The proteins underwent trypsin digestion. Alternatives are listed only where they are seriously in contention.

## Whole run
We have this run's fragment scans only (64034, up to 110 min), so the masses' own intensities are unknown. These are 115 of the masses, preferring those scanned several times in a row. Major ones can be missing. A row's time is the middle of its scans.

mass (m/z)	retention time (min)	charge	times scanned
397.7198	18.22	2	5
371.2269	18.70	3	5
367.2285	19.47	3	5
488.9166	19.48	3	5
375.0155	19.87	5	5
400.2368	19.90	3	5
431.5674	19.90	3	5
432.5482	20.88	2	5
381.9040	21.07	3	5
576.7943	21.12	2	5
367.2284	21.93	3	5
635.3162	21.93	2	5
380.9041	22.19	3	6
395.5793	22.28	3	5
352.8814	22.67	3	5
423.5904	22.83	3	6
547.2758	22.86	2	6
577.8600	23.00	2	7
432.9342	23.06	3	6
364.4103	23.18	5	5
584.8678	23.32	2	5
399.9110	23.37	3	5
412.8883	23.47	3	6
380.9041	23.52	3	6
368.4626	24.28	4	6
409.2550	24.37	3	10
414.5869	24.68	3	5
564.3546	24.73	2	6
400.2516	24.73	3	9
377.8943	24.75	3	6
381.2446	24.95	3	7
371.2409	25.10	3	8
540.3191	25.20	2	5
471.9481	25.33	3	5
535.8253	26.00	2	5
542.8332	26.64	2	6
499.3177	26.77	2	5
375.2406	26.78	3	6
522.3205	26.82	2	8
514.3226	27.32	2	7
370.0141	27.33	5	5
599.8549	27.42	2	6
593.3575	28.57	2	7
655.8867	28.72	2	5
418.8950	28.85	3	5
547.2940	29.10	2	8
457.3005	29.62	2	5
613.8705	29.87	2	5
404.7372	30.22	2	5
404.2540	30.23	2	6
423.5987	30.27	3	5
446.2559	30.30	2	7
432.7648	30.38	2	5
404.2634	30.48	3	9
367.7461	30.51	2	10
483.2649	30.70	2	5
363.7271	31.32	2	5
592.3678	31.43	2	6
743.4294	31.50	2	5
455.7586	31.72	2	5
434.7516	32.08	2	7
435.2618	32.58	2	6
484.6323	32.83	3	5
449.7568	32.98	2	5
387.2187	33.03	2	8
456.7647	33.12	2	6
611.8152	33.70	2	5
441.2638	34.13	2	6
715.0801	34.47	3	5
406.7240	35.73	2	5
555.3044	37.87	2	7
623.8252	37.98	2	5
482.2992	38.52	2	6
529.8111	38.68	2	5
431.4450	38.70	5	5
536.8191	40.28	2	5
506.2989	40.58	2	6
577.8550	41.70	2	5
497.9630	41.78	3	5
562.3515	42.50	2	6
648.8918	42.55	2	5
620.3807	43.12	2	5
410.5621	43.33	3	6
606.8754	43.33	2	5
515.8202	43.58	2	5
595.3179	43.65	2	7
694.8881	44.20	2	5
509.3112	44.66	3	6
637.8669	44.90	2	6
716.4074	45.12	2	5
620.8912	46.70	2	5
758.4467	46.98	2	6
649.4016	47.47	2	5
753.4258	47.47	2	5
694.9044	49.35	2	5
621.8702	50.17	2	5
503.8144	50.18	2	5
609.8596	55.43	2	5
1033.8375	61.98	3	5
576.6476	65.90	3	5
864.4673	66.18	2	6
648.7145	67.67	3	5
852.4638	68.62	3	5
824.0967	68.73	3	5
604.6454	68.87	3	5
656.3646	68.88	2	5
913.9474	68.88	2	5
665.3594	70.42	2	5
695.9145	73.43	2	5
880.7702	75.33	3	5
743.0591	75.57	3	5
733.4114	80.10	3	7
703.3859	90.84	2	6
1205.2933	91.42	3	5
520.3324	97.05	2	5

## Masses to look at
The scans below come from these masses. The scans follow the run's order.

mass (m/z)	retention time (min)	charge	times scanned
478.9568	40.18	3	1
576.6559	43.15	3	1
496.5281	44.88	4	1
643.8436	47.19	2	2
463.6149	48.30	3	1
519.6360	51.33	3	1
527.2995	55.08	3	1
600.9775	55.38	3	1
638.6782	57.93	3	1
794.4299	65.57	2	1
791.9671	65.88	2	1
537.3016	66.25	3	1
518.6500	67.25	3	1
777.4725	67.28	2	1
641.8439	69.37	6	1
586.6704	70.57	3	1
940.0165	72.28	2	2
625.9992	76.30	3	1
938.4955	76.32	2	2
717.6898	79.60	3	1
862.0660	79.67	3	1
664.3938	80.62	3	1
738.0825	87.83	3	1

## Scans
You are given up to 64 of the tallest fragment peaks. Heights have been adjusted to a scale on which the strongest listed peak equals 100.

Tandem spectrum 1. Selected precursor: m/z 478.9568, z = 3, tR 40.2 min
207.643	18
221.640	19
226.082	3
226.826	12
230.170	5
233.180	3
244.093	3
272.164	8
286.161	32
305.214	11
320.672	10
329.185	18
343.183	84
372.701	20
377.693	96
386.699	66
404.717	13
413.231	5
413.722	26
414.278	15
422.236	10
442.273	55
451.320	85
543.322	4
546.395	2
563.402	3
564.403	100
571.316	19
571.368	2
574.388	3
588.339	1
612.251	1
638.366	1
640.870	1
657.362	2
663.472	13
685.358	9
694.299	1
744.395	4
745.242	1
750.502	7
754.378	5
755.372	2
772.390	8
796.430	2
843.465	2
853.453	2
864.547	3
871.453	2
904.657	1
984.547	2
Peptide candidates:
* (tmtpro)-HENSVLK(tmtpro), 99%
Peak labels:
* 564.403 = y2
* 377.693 = b4-H2O 2+
* 451.320 = y1
* 343.183 = b3 2+
* 386.699 = b4 2+
* 442.273 = b1
* 286.161 = b2 2+
* 571.316 = b2
* 221.640 = b1 2+
* 414.278 = a1
* 663.472 = y3
* 305.214 = tag ion
* 685.358 = b3
* 772.390 = b4
* 750.502 = y4
* 754.378 = b4-H2O
* 543.322 = a2
* 744.395 = a4
* 226.082 = EN-H2O internal
* 244.093 = EN internal
* 864.547 = y5
* 843.465 = a5
* 871.453 = b5
* 984.547 = b6
* 657.362 = a3
* 853.453 = b5-H2O
* 546.395 = y2-H2O

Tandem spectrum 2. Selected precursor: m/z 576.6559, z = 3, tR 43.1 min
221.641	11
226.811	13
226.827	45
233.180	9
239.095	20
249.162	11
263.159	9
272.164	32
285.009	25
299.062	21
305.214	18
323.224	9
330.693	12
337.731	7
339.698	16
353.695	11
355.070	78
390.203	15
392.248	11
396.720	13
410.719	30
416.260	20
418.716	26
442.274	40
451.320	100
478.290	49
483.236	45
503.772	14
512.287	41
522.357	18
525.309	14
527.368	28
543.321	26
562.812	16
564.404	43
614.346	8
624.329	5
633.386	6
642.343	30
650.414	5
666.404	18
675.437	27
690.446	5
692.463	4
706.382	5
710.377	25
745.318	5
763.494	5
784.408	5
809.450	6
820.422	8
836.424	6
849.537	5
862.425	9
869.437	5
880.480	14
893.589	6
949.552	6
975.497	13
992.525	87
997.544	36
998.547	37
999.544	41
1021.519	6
Peptide candidates:
* (tmtpro)-SSYHADLQAK(tmtpro), 99%
Peak labels:
* 451.320 = y1
* 483.236 = b6 2+
* 642.343 = b3
* 305.214 = tag ion
* 522.357 = y2
* 390.203 = b4 2+
* 392.248 = b1
* 614.346 = a3
* 633.386 = y3-NH3
* 949.552 = y6
* 624.329 = b3-H2O
* 763.494 = y4
* 650.414 = y3

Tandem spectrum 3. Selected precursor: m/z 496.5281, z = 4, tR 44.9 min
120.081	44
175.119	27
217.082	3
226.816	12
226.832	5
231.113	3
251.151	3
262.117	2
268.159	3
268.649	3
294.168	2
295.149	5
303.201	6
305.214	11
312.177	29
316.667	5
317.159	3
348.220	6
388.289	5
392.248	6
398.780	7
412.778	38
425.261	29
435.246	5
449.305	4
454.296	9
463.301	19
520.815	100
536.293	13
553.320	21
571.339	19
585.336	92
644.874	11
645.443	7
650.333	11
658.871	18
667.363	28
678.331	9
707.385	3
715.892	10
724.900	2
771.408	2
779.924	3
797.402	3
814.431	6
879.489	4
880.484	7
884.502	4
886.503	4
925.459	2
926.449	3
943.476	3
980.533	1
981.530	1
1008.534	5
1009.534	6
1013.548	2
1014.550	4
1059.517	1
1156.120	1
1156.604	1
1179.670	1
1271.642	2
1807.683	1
Peptide candidates:
* (tmtpro)-SK(tmtpro)TDEFNQLHR, 99%
Peak labels:
* 520.815 = b4 2+
* 585.336 = b5 2+
* 120.081 = imm F
* 412.778 = b2 2+
* 425.261 = y3
* 312.177 = y2
* 667.363 = y5
* 175.119 = y1
* 553.320 = y4
* 463.301 = b3 2+
* 658.871 = b6 2+
* 536.293 = y4-NH3
* 650.333 = y5-NH3
* 305.214 = tag ion
* 715.892 = b7 2+
* 454.296 = b3-H2O 2+
* 392.248 = b1
* 814.431 = y6
* 295.149 = y2-NH3
* 797.402 = y6-NH3
* 707.385 = b7-NH3 2+
* 251.151 = LH internal
* 217.082 = TD internal
* 943.476 = y7
* 268.649 = y4-NH3 2+
* 779.924 = b8 2+
* 926.449 = y7-NH3
* 925.459 = y7-H2O
* 771.408 = b8-NH3 2+
* 294.168 = y2-H2O
* 262.117 = FN internal

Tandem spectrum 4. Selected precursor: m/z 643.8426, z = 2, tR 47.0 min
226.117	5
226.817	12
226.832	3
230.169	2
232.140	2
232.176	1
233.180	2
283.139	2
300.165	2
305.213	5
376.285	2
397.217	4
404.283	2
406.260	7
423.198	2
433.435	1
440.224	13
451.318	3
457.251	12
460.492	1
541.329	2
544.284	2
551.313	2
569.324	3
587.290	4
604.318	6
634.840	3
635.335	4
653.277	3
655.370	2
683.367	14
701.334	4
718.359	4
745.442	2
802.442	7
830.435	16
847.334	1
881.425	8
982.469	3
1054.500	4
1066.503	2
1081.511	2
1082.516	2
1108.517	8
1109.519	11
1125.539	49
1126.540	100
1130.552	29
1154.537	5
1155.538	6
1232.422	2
Peptide candidates:
* (tmtpro)-TYNFPQGR, 99%
Peak labels:
* 830.435 = b4
* 683.367 = b3
* 440.224 = y4-NH3
* 457.251 = y4
* 881.425 = y7
* 802.442 = a4
* 406.260 = b1
* 604.318 = y5
* 305.213 = tag ion
* 718.359 = y6
* 701.334 = y6-NH3
* 635.335 = precursor-NH3 2+
* 587.290 = y5-NH3
* 569.324 = b2
* 634.840 = precursor-H2O 2+
* 551.313 = b2-H2O
* 541.329 = a2
* 655.370 = a3
* 283.139 = PQG internal
* 232.140 = y2

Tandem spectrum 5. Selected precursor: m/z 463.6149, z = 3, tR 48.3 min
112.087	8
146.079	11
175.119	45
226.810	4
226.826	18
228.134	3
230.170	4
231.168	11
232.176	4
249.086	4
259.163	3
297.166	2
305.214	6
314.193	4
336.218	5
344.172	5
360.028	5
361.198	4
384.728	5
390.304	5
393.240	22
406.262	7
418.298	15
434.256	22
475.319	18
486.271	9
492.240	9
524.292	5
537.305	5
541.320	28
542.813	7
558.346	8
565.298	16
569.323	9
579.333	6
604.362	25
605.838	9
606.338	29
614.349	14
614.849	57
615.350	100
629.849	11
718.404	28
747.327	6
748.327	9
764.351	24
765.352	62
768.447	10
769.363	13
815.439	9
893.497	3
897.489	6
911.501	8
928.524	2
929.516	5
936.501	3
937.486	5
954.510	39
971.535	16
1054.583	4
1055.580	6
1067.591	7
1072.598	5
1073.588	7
Peptide candidates:
* (tmtpro)-IGENINIRR, 99%
Peak labels:
* 175.119 = y1
* 954.510 = y8-NH3
* 541.320 = y4-NH3
* 718.404 = b4
* 604.362 = b3
* 393.240 = y6 2+
* 475.319 = b2
* 971.535 = y8
* 418.298 = b1
* 768.447 = y6-NH3
* 486.271 = y8 2+
* 558.346 = y4
* 112.087 = imm R-NH3
* 305.214 = tag ion
* 897.489 = y7-NH3
* 390.304 = a1
* 336.218 = y5 2+
* 384.728 = y6-NH3 2+
* 314.193 = y2-NH3

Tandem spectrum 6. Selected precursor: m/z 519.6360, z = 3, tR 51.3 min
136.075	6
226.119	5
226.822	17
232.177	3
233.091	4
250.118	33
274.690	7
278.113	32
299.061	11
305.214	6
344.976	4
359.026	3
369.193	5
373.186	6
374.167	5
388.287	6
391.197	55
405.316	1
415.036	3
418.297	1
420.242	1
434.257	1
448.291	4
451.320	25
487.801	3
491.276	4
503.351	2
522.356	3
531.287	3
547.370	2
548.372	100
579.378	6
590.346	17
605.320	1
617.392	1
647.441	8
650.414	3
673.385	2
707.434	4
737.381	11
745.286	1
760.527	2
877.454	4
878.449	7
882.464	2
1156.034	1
Peptide candidates:
* (tmtpro)-EGVM(ox)IGAGAK(tmtpro), 99%
Peak labels:
* 451.320 = y1
* 590.346 = b3
* 737.381 = b4
* 579.378 = y3
* 305.214 = tag ion
* 491.276 = b2
* 707.434 = y5
* 522.356 = y2
* 650.414 = y4
* 673.385 = b4-CH4SO
* 434.257 = b1

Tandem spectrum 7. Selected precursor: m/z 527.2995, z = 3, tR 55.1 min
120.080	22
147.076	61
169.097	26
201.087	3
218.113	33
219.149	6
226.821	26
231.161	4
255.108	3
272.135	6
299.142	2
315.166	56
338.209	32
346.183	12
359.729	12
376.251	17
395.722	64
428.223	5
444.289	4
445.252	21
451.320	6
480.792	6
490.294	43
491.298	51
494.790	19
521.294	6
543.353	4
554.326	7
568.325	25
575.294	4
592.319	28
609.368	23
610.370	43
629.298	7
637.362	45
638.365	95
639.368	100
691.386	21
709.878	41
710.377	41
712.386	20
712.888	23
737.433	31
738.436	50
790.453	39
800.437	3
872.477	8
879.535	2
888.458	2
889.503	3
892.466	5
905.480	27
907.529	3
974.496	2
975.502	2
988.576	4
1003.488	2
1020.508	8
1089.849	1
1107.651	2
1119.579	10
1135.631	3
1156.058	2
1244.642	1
Peptide candidates:
* (tmtpro)-RVDDVVFVGNR, 99%
Peak labels:
* 395.722 = b4 2+
* 637.362 = b9-H2O 2+
* 338.209 = b3 2+
* 592.319 = y5
* 905.480 = y8
* 568.325 = b7 2+
* 120.080 = imm F
* 691.386 = y6
* 445.252 = y4
* 494.790 = b6 2+
* 346.183 = y3
* 1119.579 = y10
* 1020.508 = y9
* 872.477 = b5-NH3
* 272.135 = y2-NH3
* 521.294 = precursor-H2O 3+
* 428.223 = y4-NH3
* 231.161 = b1 2+
* 575.294 = y5-NH3
* 988.576 = b6
* 543.353 = b2-NH3
* 889.503 = b5
* 1135.631 = b7
* 1107.651 = a7
* 888.458 = y8-NH3
* 1003.488 = y9-NH3

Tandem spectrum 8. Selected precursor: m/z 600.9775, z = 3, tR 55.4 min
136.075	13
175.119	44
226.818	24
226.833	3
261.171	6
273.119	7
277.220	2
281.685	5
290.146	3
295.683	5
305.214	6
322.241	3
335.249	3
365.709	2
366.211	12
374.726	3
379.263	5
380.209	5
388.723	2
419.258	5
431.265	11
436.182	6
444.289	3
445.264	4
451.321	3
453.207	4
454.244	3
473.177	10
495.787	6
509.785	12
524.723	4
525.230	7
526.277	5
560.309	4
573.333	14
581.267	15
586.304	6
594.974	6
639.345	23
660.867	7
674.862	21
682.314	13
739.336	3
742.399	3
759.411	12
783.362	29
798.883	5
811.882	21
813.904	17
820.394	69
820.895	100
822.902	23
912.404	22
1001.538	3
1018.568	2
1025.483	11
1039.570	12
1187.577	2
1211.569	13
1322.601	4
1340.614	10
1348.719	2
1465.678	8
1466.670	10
Peptide candidates:
* (tmtpro)-REWLETTGAYDR, 99%
Peak labels:
* 175.119 = y1
* 783.362 = y7
* 639.345 = b8 2+
* 912.404 = y8
* 674.862 = b9 2+
* 813.904 = b11 2+
* 581.267 = y5
* 573.333 = b2-NH3
* 682.314 = y6
* 1211.569 = y10
* 136.075 = imm Y
* 509.785 = b5 2+
* 759.411 = b3-NH3
* 1025.483 = y9
* 1340.614 = y11
* 273.119 = y2-NH3
* 436.182 = y3-NH3
* 305.214 = tag ion
* 594.974 = precursor-H2O 3+
* 295.683 = b2 2+
* 380.209 = b3-NH3 2+
* 1322.601 = y11-H2O
* 453.207 = y3
* 560.309 = b6 2+
* 445.264 = b4 2+
* 290.146 = y2
* 1001.538 = b5-NH3
* 388.723 = b3 2+
* 1348.719 = b9
* 1018.568 = b5

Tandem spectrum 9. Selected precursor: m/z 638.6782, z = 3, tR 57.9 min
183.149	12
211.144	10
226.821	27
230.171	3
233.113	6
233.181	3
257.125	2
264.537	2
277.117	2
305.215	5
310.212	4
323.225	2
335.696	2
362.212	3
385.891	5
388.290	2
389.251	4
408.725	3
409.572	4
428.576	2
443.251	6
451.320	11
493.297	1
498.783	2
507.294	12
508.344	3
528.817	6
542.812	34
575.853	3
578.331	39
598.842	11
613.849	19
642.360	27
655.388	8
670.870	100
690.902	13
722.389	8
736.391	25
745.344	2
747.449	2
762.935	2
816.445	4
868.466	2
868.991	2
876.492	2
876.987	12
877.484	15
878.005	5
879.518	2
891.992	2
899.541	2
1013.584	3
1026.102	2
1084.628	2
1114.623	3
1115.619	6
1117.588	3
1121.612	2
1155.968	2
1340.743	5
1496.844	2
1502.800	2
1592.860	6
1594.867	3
Peptide candidates:
* (tmtpro)-RGAAPAAGGAAAGGMPLVD, 99%
Peak labels:
* 670.870 = b14 2+
* 578.331 = b11 2+
* 542.812 = b10 2+
* 642.360 = b13 2+
* 736.391 = b15 2+
* 613.849 = b12 2+
* 183.149 = PL-CO internal
* 507.294 = b9 2+
* 211.144 = PL internal
* 443.251 = y4
* 233.113 = y2
* 305.215 = tag ion
* 1340.743 = b14
* 310.212 = PLV internal
* 1013.584 = b9
* 1084.628 = b10
* 899.541 = b7
* 498.783 = b9-NH3 2+
* 257.125 = AAGG internal

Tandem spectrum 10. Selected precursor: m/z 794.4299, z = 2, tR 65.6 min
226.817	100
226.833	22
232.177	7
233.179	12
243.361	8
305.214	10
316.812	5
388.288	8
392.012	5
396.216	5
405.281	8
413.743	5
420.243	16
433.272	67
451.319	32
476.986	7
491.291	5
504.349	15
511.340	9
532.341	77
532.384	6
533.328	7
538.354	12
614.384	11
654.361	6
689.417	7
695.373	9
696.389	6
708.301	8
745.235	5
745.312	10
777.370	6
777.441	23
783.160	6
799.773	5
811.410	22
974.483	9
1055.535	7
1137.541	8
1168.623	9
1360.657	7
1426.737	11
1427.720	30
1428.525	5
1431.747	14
Peptide candidates:
* (tmtpro)-N(deam)IYDYYK(tmtpro), 99%
Peak labels:
* 451.319 = y1
* 777.441 = y3
* 811.410 = b4
* 420.243 = b1
* 614.384 = y2
* 305.214 = tag ion
* 1168.623 = y6
* 974.483 = b5
* 1137.541 = b6
* 1055.535 = y5
* 533.328 = b2
* 696.389 = b3

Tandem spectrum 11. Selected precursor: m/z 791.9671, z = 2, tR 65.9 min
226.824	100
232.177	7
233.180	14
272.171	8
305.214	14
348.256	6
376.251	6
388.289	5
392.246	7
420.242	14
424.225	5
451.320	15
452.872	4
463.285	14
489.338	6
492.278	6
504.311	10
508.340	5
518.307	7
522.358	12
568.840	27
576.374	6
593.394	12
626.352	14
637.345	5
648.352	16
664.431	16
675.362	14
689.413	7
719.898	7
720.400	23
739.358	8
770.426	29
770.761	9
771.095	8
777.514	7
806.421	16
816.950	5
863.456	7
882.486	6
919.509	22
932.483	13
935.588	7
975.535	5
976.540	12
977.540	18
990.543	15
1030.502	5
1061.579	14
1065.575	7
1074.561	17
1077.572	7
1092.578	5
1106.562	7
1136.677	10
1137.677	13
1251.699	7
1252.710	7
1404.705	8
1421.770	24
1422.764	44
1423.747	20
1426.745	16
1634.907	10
Peptide candidates:
* (tmtpro)-DLDSAIAAAK(tmtpro), 99%
Peak labels:
* 919.509 = b6
* 648.352 = b3
* 806.421 = b5
* 664.431 = y4
* 451.320 = y1
* 990.543 = b7
* 420.242 = b1
* 305.214 = tag ion
* 1061.579 = b8
* 593.394 = y3
* 522.358 = y2
* 935.588 = y7
* 777.514 = y5
* 392.246 = a1
* 576.374 = y3-NH3

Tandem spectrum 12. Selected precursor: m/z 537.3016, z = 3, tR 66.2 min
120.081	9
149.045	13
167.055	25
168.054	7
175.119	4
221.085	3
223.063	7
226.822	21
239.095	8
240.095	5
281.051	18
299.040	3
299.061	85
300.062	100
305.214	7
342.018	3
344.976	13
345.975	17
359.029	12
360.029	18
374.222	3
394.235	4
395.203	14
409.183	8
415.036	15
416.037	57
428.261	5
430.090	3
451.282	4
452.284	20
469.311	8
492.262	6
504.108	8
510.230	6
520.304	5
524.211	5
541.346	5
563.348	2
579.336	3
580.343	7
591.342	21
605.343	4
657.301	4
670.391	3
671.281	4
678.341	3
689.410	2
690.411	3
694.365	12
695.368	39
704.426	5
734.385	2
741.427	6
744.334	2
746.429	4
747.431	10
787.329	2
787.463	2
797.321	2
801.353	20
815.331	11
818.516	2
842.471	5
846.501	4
Peptide candidates:
* (tmtpro)-AGSALTAEIGLM(ox)R, 90%
Peak labels:
* 591.342 = b4
* 305.214 = tag ion
* 492.262 = y4
* 741.427 = y7-CH4SO
* 842.471 = y8-CH4SO
* 520.304 = b3
* 704.426 = b5
* 428.261 = y4-CH4SO
* 541.346 = y5-CH4SO
* 605.343 = y5
* 175.119 = y1
* 670.391 = y6-CH4SO
* 787.463 = b6-H2O
* 563.348 = a4
* 734.385 = y6

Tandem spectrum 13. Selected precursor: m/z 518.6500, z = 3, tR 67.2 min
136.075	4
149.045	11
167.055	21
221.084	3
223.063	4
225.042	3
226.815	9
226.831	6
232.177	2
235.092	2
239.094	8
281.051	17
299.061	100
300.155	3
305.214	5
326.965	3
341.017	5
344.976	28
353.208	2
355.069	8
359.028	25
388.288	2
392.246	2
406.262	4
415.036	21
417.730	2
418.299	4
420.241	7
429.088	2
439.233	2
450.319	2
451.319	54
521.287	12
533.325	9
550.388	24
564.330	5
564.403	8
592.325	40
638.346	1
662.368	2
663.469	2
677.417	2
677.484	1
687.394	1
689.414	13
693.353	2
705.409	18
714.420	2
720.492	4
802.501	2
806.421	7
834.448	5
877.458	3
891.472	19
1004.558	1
Peptide candidates:
* (tmtpro)-SQ(deam)AIEGLVK(tmtpro), 99%
Peak labels:
* 451.319 = y1
* 592.325 = b3
* 550.388 = y2
* 891.472 = b6
* 705.409 = b4
* 521.287 = b2
* 564.330 = a3
* 305.214 = tag ion
* 834.448 = b5
* 720.492 = y4
* 300.155 = IEG internal
* 663.469 = y3
* 392.246 = b1
* 677.417 = a4
* 687.394 = b4-H2O
* 1004.558 = b7

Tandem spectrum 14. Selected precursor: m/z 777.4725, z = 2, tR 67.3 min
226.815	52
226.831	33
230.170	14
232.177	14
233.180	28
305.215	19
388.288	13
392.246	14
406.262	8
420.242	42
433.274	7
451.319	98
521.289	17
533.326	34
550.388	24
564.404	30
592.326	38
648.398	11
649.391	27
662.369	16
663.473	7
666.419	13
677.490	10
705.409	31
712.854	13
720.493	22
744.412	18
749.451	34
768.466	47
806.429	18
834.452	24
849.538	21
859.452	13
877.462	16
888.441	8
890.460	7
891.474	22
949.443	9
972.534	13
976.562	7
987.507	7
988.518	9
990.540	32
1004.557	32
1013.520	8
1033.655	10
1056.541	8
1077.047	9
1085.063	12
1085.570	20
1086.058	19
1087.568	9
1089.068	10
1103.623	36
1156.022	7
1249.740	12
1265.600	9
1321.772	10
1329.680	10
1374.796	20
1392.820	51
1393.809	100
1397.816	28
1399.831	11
Same neutral mass as scan 13, at another charge and at about the same time. Shared peaks include scan 13's b4, b5, b6, b7, y1, y2, y3 and y4.
Peptide candidates:
* (tmtpro)-SQ(deam)AIEGLVK(tmtpro), 99%
Peak labels:
* 451.319 = y1
* 768.466 = precursor-H2O 2+
* 592.326 = b3
* 1103.623 = b8
* 1004.557 = b7
* 705.409 = b4
* 550.388 = y2
* 834.452 = b5
* 720.493 = y4
* 891.474 = b6
* 849.538 = y5
* 305.215 = tag ion
* 521.289 = b2
* 392.246 = b1
* 1033.655 = y7
* 976.562 = a7
* 663.473 = y3

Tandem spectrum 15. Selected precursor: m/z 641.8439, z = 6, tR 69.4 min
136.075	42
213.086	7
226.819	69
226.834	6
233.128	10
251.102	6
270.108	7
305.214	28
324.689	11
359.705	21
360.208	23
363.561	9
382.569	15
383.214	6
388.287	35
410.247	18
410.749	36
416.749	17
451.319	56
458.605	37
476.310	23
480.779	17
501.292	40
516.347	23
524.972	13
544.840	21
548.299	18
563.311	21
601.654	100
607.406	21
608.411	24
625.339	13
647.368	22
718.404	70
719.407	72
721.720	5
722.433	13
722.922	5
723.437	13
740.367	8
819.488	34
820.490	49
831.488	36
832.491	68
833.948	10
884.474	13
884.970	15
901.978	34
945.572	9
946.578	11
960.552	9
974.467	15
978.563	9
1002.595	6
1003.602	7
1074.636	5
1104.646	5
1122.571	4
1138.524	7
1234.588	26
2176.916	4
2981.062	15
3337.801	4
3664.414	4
Peptide candidates:
* (tmtpro)-DK(tmtpro)VHGLDAGADDYLTK(tmtpro)PYSFDELHAR, 99%
Peak labels:
* 601.654 = b12 3+
* 136.075 = imm Y
* 501.292 = b9 3+
* 458.605 = b7 3+
* 901.978 = b12 2+
* 305.214 = tag ion
* 1234.588 = y10
* 476.310 = b3 2+
* 544.840 = b4 2+
* 563.311 = b11 3+
* 884.970 = y12 2+ iso1
* 974.467 = y8
* 382.569 = b5 3+
* 524.972 = b10 3+
* 625.339 = y5
* 884.474 = y12 2+
* 833.948 = y11 2+
* 363.561 = b4 3+
* 740.367 = y6
* 383.214 = y3
* 722.922 = b8 2+
Probable co-eluting peptide: (tmtpro)-GADVALIGTPDGVK(tmtpro), 3+, precursor 641.05. Ions: y1 451.319, b3 548.299, y3 607.406, b4 647.368, b5 718.404, y4 722.433, y5 819.488, b6 831.488

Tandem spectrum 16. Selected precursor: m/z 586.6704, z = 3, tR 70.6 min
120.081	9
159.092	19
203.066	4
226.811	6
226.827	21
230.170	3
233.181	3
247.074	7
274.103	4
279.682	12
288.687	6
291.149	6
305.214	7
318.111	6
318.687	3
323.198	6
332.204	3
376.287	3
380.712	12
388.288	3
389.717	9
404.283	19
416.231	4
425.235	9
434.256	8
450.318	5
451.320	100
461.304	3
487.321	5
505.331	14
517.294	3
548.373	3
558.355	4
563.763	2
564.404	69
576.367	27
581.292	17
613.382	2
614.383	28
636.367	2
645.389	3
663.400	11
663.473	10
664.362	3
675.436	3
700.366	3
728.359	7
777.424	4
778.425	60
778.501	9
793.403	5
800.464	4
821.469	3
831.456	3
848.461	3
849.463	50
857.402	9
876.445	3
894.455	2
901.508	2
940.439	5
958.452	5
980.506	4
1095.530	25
Peptide candidates:
* (tmtpro)-VTASDAMDVIK(tmtpro), 99%
Peak labels:
* 451.320 = y1
* 564.404 = y2
* 778.425 = b5
* 849.463 = b6
* 576.367 = b3
* 1095.530 = b8
* 404.283 = b1
* 505.331 = b2
* 663.400 = b4
* 663.473 = y3
* 778.501 = y4
* 247.074 = MD internal
* 305.214 = tag ion
* 318.111 = DAM internal
* 487.321 = b2-H2O
* 558.355 = b3-H2O
* 203.066 = SD internal
* 980.506 = b7
* 274.103 = ASD internal
* 376.287 = a1
* 831.456 = b6-H2O
* 821.469 = a6
* 548.373 = a3
* 645.389 = b4-H2O
Probable co-eluting peptide: (tmtpro)-EM(ox)FETWYK(tmtpro), 3+, precursor 586.64. Ions: b2 581.292, y2 614.383, b3 728.359, y3 800.464, b4 857.402, y4 901.508, b5 958.452

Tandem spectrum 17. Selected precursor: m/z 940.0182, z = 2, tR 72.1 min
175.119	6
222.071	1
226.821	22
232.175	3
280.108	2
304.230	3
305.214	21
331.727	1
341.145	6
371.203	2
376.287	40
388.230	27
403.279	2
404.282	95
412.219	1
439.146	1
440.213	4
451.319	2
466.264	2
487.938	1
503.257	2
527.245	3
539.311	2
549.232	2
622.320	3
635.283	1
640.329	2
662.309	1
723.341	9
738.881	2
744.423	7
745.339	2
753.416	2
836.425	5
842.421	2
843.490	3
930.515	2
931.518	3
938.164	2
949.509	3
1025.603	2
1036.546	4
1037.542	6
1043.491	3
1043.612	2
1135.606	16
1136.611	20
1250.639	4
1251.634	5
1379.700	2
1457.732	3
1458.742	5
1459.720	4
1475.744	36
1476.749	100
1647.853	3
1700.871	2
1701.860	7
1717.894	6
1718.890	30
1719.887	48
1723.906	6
Peptide candidates:
* (tmtpro)-VPQDVSLIGYDNVR, 99%
Peak labels:
* 404.282 = b1
* 376.287 = a1
* 1475.744 = y13
* 388.230 = y3
* 305.214 = tag ion
* 1136.611 = y10 iso1
* 1135.606 = y10
* 723.341 = y6
* 744.423 = b4
* 341.145 = PQD internal
* 175.119 = y1
* 1251.634 = y11 iso1
* 1458.742 = y13-H2O iso1
* 836.425 = y7
* 1036.546 = y9
* 440.213 = PQDV internal
* 1250.639 = y11
* 843.490 = b5
* 949.509 = y8
* 1457.732 = y13-H2O
* 527.245 = PQDVS internal
* 930.515 = b6
* 503.257 = y4
* 371.203 = y3-NH3
* 1043.612 = b7
* 1025.603 = b7-H2O
* 640.329 = PQDVSL internal

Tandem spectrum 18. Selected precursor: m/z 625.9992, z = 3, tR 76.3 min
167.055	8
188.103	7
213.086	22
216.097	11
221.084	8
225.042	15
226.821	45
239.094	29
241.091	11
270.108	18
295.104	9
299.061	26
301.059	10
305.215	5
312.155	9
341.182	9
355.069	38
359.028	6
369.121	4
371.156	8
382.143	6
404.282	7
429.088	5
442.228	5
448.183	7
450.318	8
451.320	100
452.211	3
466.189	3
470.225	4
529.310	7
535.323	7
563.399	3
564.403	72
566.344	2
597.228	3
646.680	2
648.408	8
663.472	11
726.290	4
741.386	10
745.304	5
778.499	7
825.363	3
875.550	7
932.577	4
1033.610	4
Peptide candidates:
* NTSYMFVTGPDVIK(tmtpro), 99%
Peak labels:
* 451.320 = y1
* 564.403 = y2
* 213.086 = PD internal
* 270.108 = GPD internal
* 216.097 = b2
* 663.472 = y3
* 312.155 = PDV internal
* 371.156 = TGPD internal
* 188.103 = a2
* 448.183 = b4-H2O
* 778.499 = y4
* 875.550 = y5
* 382.143 = SYM internal
* 305.215 = tag ion
* 932.577 = y6
* 726.290 = b6-H2O
* 1033.610 = y7
* 597.228 = b5
* 825.363 = b7-H2O
* 466.189 = b4

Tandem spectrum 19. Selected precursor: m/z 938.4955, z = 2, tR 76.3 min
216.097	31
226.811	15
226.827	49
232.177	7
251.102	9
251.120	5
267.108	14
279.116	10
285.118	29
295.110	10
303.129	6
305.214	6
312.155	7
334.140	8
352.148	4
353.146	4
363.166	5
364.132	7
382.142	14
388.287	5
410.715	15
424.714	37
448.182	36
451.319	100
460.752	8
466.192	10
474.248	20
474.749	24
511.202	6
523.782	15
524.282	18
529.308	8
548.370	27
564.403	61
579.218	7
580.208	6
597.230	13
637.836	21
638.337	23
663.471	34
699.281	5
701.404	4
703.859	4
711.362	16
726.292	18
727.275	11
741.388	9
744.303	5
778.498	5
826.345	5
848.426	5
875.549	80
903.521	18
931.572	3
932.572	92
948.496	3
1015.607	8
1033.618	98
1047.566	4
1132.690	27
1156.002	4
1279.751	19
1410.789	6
Same neutral mass as scan 18, at another charge and at about the same time. The peaks in common include that scan's b5, y1, y2, y3, y4, y5, y6 and y7.
Peptide candidates:
* NTSYMFVTGPDVIK(tmtpro), 99%
Peak labels:
* 451.319 = y1
* 1033.618 = y7
* 932.572 = y6
* 875.549 = y5
* 564.403 = y2
* 448.182 = b4-H2O
* 663.471 = y3
* 216.097 = b2
* 285.118 = b3-H2O
* 1132.690 = y8
* 1279.751 = y9
* 726.292 = b6-H2O
* 382.142 = SYM internal
* 597.230 = b5
* 727.275 = b6-NH3
* 466.192 = b4
* 295.110 = YM internal
* 279.116 = MF internal
* 251.102 = SY internal
* 1015.607 = y7-H2O
* 334.140 = TSY-H2O internal
* 312.155 = PDV internal
* 579.218 = b5-H2O
* 364.132 = SYM-H2O internal
* 305.214 = tag ion
* 303.129 = b3
* 1410.789 = y10
* 580.208 = b5-NH3
* 778.498 = y4
* 251.120 = MF-CO internal
* 826.345 = b7-NH3
* 744.303 = b6
* 352.148 = TSY internal

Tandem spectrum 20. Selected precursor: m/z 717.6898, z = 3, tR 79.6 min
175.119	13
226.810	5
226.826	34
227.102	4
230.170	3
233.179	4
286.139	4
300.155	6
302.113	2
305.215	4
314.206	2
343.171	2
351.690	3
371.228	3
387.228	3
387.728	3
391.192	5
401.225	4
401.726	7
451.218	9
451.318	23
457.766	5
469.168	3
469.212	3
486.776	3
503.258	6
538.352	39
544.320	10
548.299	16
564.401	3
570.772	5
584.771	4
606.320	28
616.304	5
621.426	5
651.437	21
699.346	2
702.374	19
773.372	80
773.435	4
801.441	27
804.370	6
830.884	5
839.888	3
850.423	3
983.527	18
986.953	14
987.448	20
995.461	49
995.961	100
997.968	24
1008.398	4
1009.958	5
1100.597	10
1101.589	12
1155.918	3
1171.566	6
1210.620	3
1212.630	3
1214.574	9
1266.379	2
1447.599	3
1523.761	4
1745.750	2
Peptide candidates:
* (tmtpro)-WDWQPEPVNEALNAR and a sodium ion in place of a proton (+21.982 Da), position not fixed by the fragments, 40%
Peak labels:
* 773.372 = y13 2+
* 606.320 = b2
* 983.527 = y9
* 175.119 = y1
* 544.320 = y5
* 1214.574 = y11-NH3
* 616.304 = y11 2+
* 830.884 = y14 2+
* 305.215 = tag ion
* 343.171 = y3-NH3

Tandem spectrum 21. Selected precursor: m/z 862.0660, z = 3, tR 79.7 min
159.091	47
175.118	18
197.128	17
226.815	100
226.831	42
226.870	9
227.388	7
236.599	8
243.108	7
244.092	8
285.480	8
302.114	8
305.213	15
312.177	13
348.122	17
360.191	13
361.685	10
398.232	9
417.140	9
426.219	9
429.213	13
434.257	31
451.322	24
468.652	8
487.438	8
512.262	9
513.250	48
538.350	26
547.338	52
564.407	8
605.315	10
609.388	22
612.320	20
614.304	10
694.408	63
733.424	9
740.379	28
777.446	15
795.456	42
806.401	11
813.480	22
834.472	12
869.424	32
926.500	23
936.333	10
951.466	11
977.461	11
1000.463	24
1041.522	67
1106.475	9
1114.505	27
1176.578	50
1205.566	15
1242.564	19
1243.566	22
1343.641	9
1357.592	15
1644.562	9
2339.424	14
Peptide candidates:
* (tmtpro)-EIFTMDWDGANMEQVSNHR, 99%
Peak labels:
* 1041.522 = b6
* 694.408 = b3
* 547.338 = b2
* 513.250 = y4
* 159.091 = imm W
* 795.456 = b4
* 869.424 = y7
* 434.257 = b1
* 740.379 = y6
* 1114.505 = y9
* 1000.463 = y8
* 926.500 = b5
* 1243.566 = y11 iso1
* 612.320 = y5
* 1242.564 = y11
* 175.118 = y1
* 348.122 = TMD internal
* 305.213 = tag ion
* 1357.592 = y12
* 777.446 = b4-H2O
* 312.177 = y2
* 361.685 = y6-H2O 2+
* 426.219 = y3
* 417.140 = DWD internal
* 244.092 = DGA internal
* 302.114 = DW internal
* 243.108 = GAN internal

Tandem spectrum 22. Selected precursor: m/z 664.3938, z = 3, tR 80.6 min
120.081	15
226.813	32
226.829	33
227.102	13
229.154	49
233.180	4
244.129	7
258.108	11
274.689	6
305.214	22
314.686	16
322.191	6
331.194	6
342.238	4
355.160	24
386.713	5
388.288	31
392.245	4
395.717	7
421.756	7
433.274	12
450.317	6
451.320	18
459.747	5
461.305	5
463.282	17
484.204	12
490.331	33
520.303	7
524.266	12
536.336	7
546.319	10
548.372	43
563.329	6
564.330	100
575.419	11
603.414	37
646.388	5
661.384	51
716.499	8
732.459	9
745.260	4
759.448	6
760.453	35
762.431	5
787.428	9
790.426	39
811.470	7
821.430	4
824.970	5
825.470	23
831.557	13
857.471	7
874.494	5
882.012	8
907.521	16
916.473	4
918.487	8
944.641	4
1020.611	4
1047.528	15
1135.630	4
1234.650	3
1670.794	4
Peptide candidates:
* (tmtpro)-SATPEQELGK(tmtpro)LPL, 99%
Peak labels:
* 564.330 = b3
* 661.384 = b4
* 229.154 = y2
* 790.426 = b5
* 603.414 = LGK(tmtpro) internal
* 355.160 = PEQ internal
* 825.470 = b10 2+
* 305.214 = tag ion
* 463.282 = b2
* 1047.528 = b7
* 831.557 = y5
* 484.204 = PEQE internal
* 546.319 = b3-H2O
* 732.459 = ELGK(tmtpro) internal
* 882.012 = b11 2+
* 918.487 = b6
* 716.499 = LGK(tmtpro)L internal
* 536.336 = a3
* 762.431 = a5
* 342.238 = y3
* 392.245 = b1
* 944.641 = y6

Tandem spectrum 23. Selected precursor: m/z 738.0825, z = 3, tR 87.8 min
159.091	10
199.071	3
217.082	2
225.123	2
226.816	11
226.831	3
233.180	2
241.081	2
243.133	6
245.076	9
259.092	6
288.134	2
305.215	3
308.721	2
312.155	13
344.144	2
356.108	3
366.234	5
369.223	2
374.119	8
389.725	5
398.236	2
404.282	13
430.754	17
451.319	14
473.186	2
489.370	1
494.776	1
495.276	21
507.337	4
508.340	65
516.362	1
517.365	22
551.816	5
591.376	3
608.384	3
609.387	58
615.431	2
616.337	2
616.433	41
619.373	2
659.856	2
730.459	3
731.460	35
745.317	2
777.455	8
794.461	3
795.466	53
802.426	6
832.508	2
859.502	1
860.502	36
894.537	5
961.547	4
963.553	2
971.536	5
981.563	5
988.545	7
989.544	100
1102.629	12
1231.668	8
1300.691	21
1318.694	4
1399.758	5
Peptide candidates:
* (tmtpro)-VIVDEELESVWTGK(tmtpro), 99%
Peak labels:
* 989.544 = b6
* 508.340 = y2
* 609.387 = y3
* 795.466 = y4
* 616.433 = b3
* 860.502 = b5
* 731.460 = b4
* 517.365 = b2
* 1300.691 = b9-H2O
* 451.319 = y1
* 404.282 = b1
* 1102.629 = b7
* 159.091 = imm W
* 245.076 = DE internal
* 374.119 = DEE internal
* 1231.668 = b8
* 777.455 = y4-H2O
* 243.133 = EL internal
* 259.092 = EE internal
* 1399.758 = b10-H2O
* 894.537 = y5
* 981.563 = y6
* 971.536 = b6-H2O
* 389.725 = y4-NH3 2+
* 961.547 = a6
* 1318.694 = b9
* 199.071 = ES-H2O internal
* 356.108 = DEE-H2O internal
* 591.376 = y3-H2O
* 305.215 = tag ion
* 344.144 = VDE internal
* 832.508 = a5
* 398.236 = y4 2+
* 288.134 = WT internal
* 217.082 = ES internal
* 225.123 = EL-H2O internal
* 241.081 = EE-H2O internal
* 473.186 = VDEE internal
* 963.553 = y6-H2O
* 489.370 = a2

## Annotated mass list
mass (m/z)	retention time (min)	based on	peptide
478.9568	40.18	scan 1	(tmtpro)-HENSVLK(tmtpro)
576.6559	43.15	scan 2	(tmtpro)-SSYHADLQAK(tmtpro)
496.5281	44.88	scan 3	(tmtpro)-SK(tmtpro)TDEFNQLHR
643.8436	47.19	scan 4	(tmtpro)-TYNFPQGR
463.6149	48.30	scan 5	(tmtpro)-IGENINIRR
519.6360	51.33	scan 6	(tmtpro)-EGVM(ox)IGAGAK(tmtpro)
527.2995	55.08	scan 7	(tmtpro)-RVDDVVFVGNR
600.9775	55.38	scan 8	(tmtpro)-REWLETTGAYDR
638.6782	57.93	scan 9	(tmtpro)-RGAAPAAGGAAAGGMPLVD
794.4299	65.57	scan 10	(tmtpro)-N(deam)IYDYYK(tmtpro)
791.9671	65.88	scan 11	(tmtpro)-DLDSAIAAAK(tmtpro)
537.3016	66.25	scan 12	(tmtpro)-AGSALTAEIGLM(ox)R
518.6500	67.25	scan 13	(tmtpro)-SQ(deam)AIEGLVK(tmtpro)
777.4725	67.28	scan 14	(tmtpro)-SQ(deam)AIEGLVK(tmtpro)
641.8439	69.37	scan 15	(tmtpro)-DK(tmtpro)VHGLDAGADDYLTK(tmtpro)PYSFDELHAR
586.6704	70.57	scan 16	(tmtpro)-VTASDAMDVIK(tmtpro)
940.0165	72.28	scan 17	(tmtpro)-VPQDVSLIGYDNVR
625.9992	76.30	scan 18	NTSYMFVTGPDVIK(tmtpro)
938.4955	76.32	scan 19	NTSYMFVTGPDVIK(tmtpro)
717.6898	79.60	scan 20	(tmtpro)-WDWQPEPVNEALNAR with a sodium ion in place of a proton (+21.982 Da) (unlocalised) (only a guess)
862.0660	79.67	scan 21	(tmtpro)-EIFTMDWDGANMEQVSNHR
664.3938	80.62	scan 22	(tmtpro)-SATPEQELGK(tmtpro)LPL
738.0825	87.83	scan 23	(tmtpro)-VIVDEELESVWTGK(tmtpro)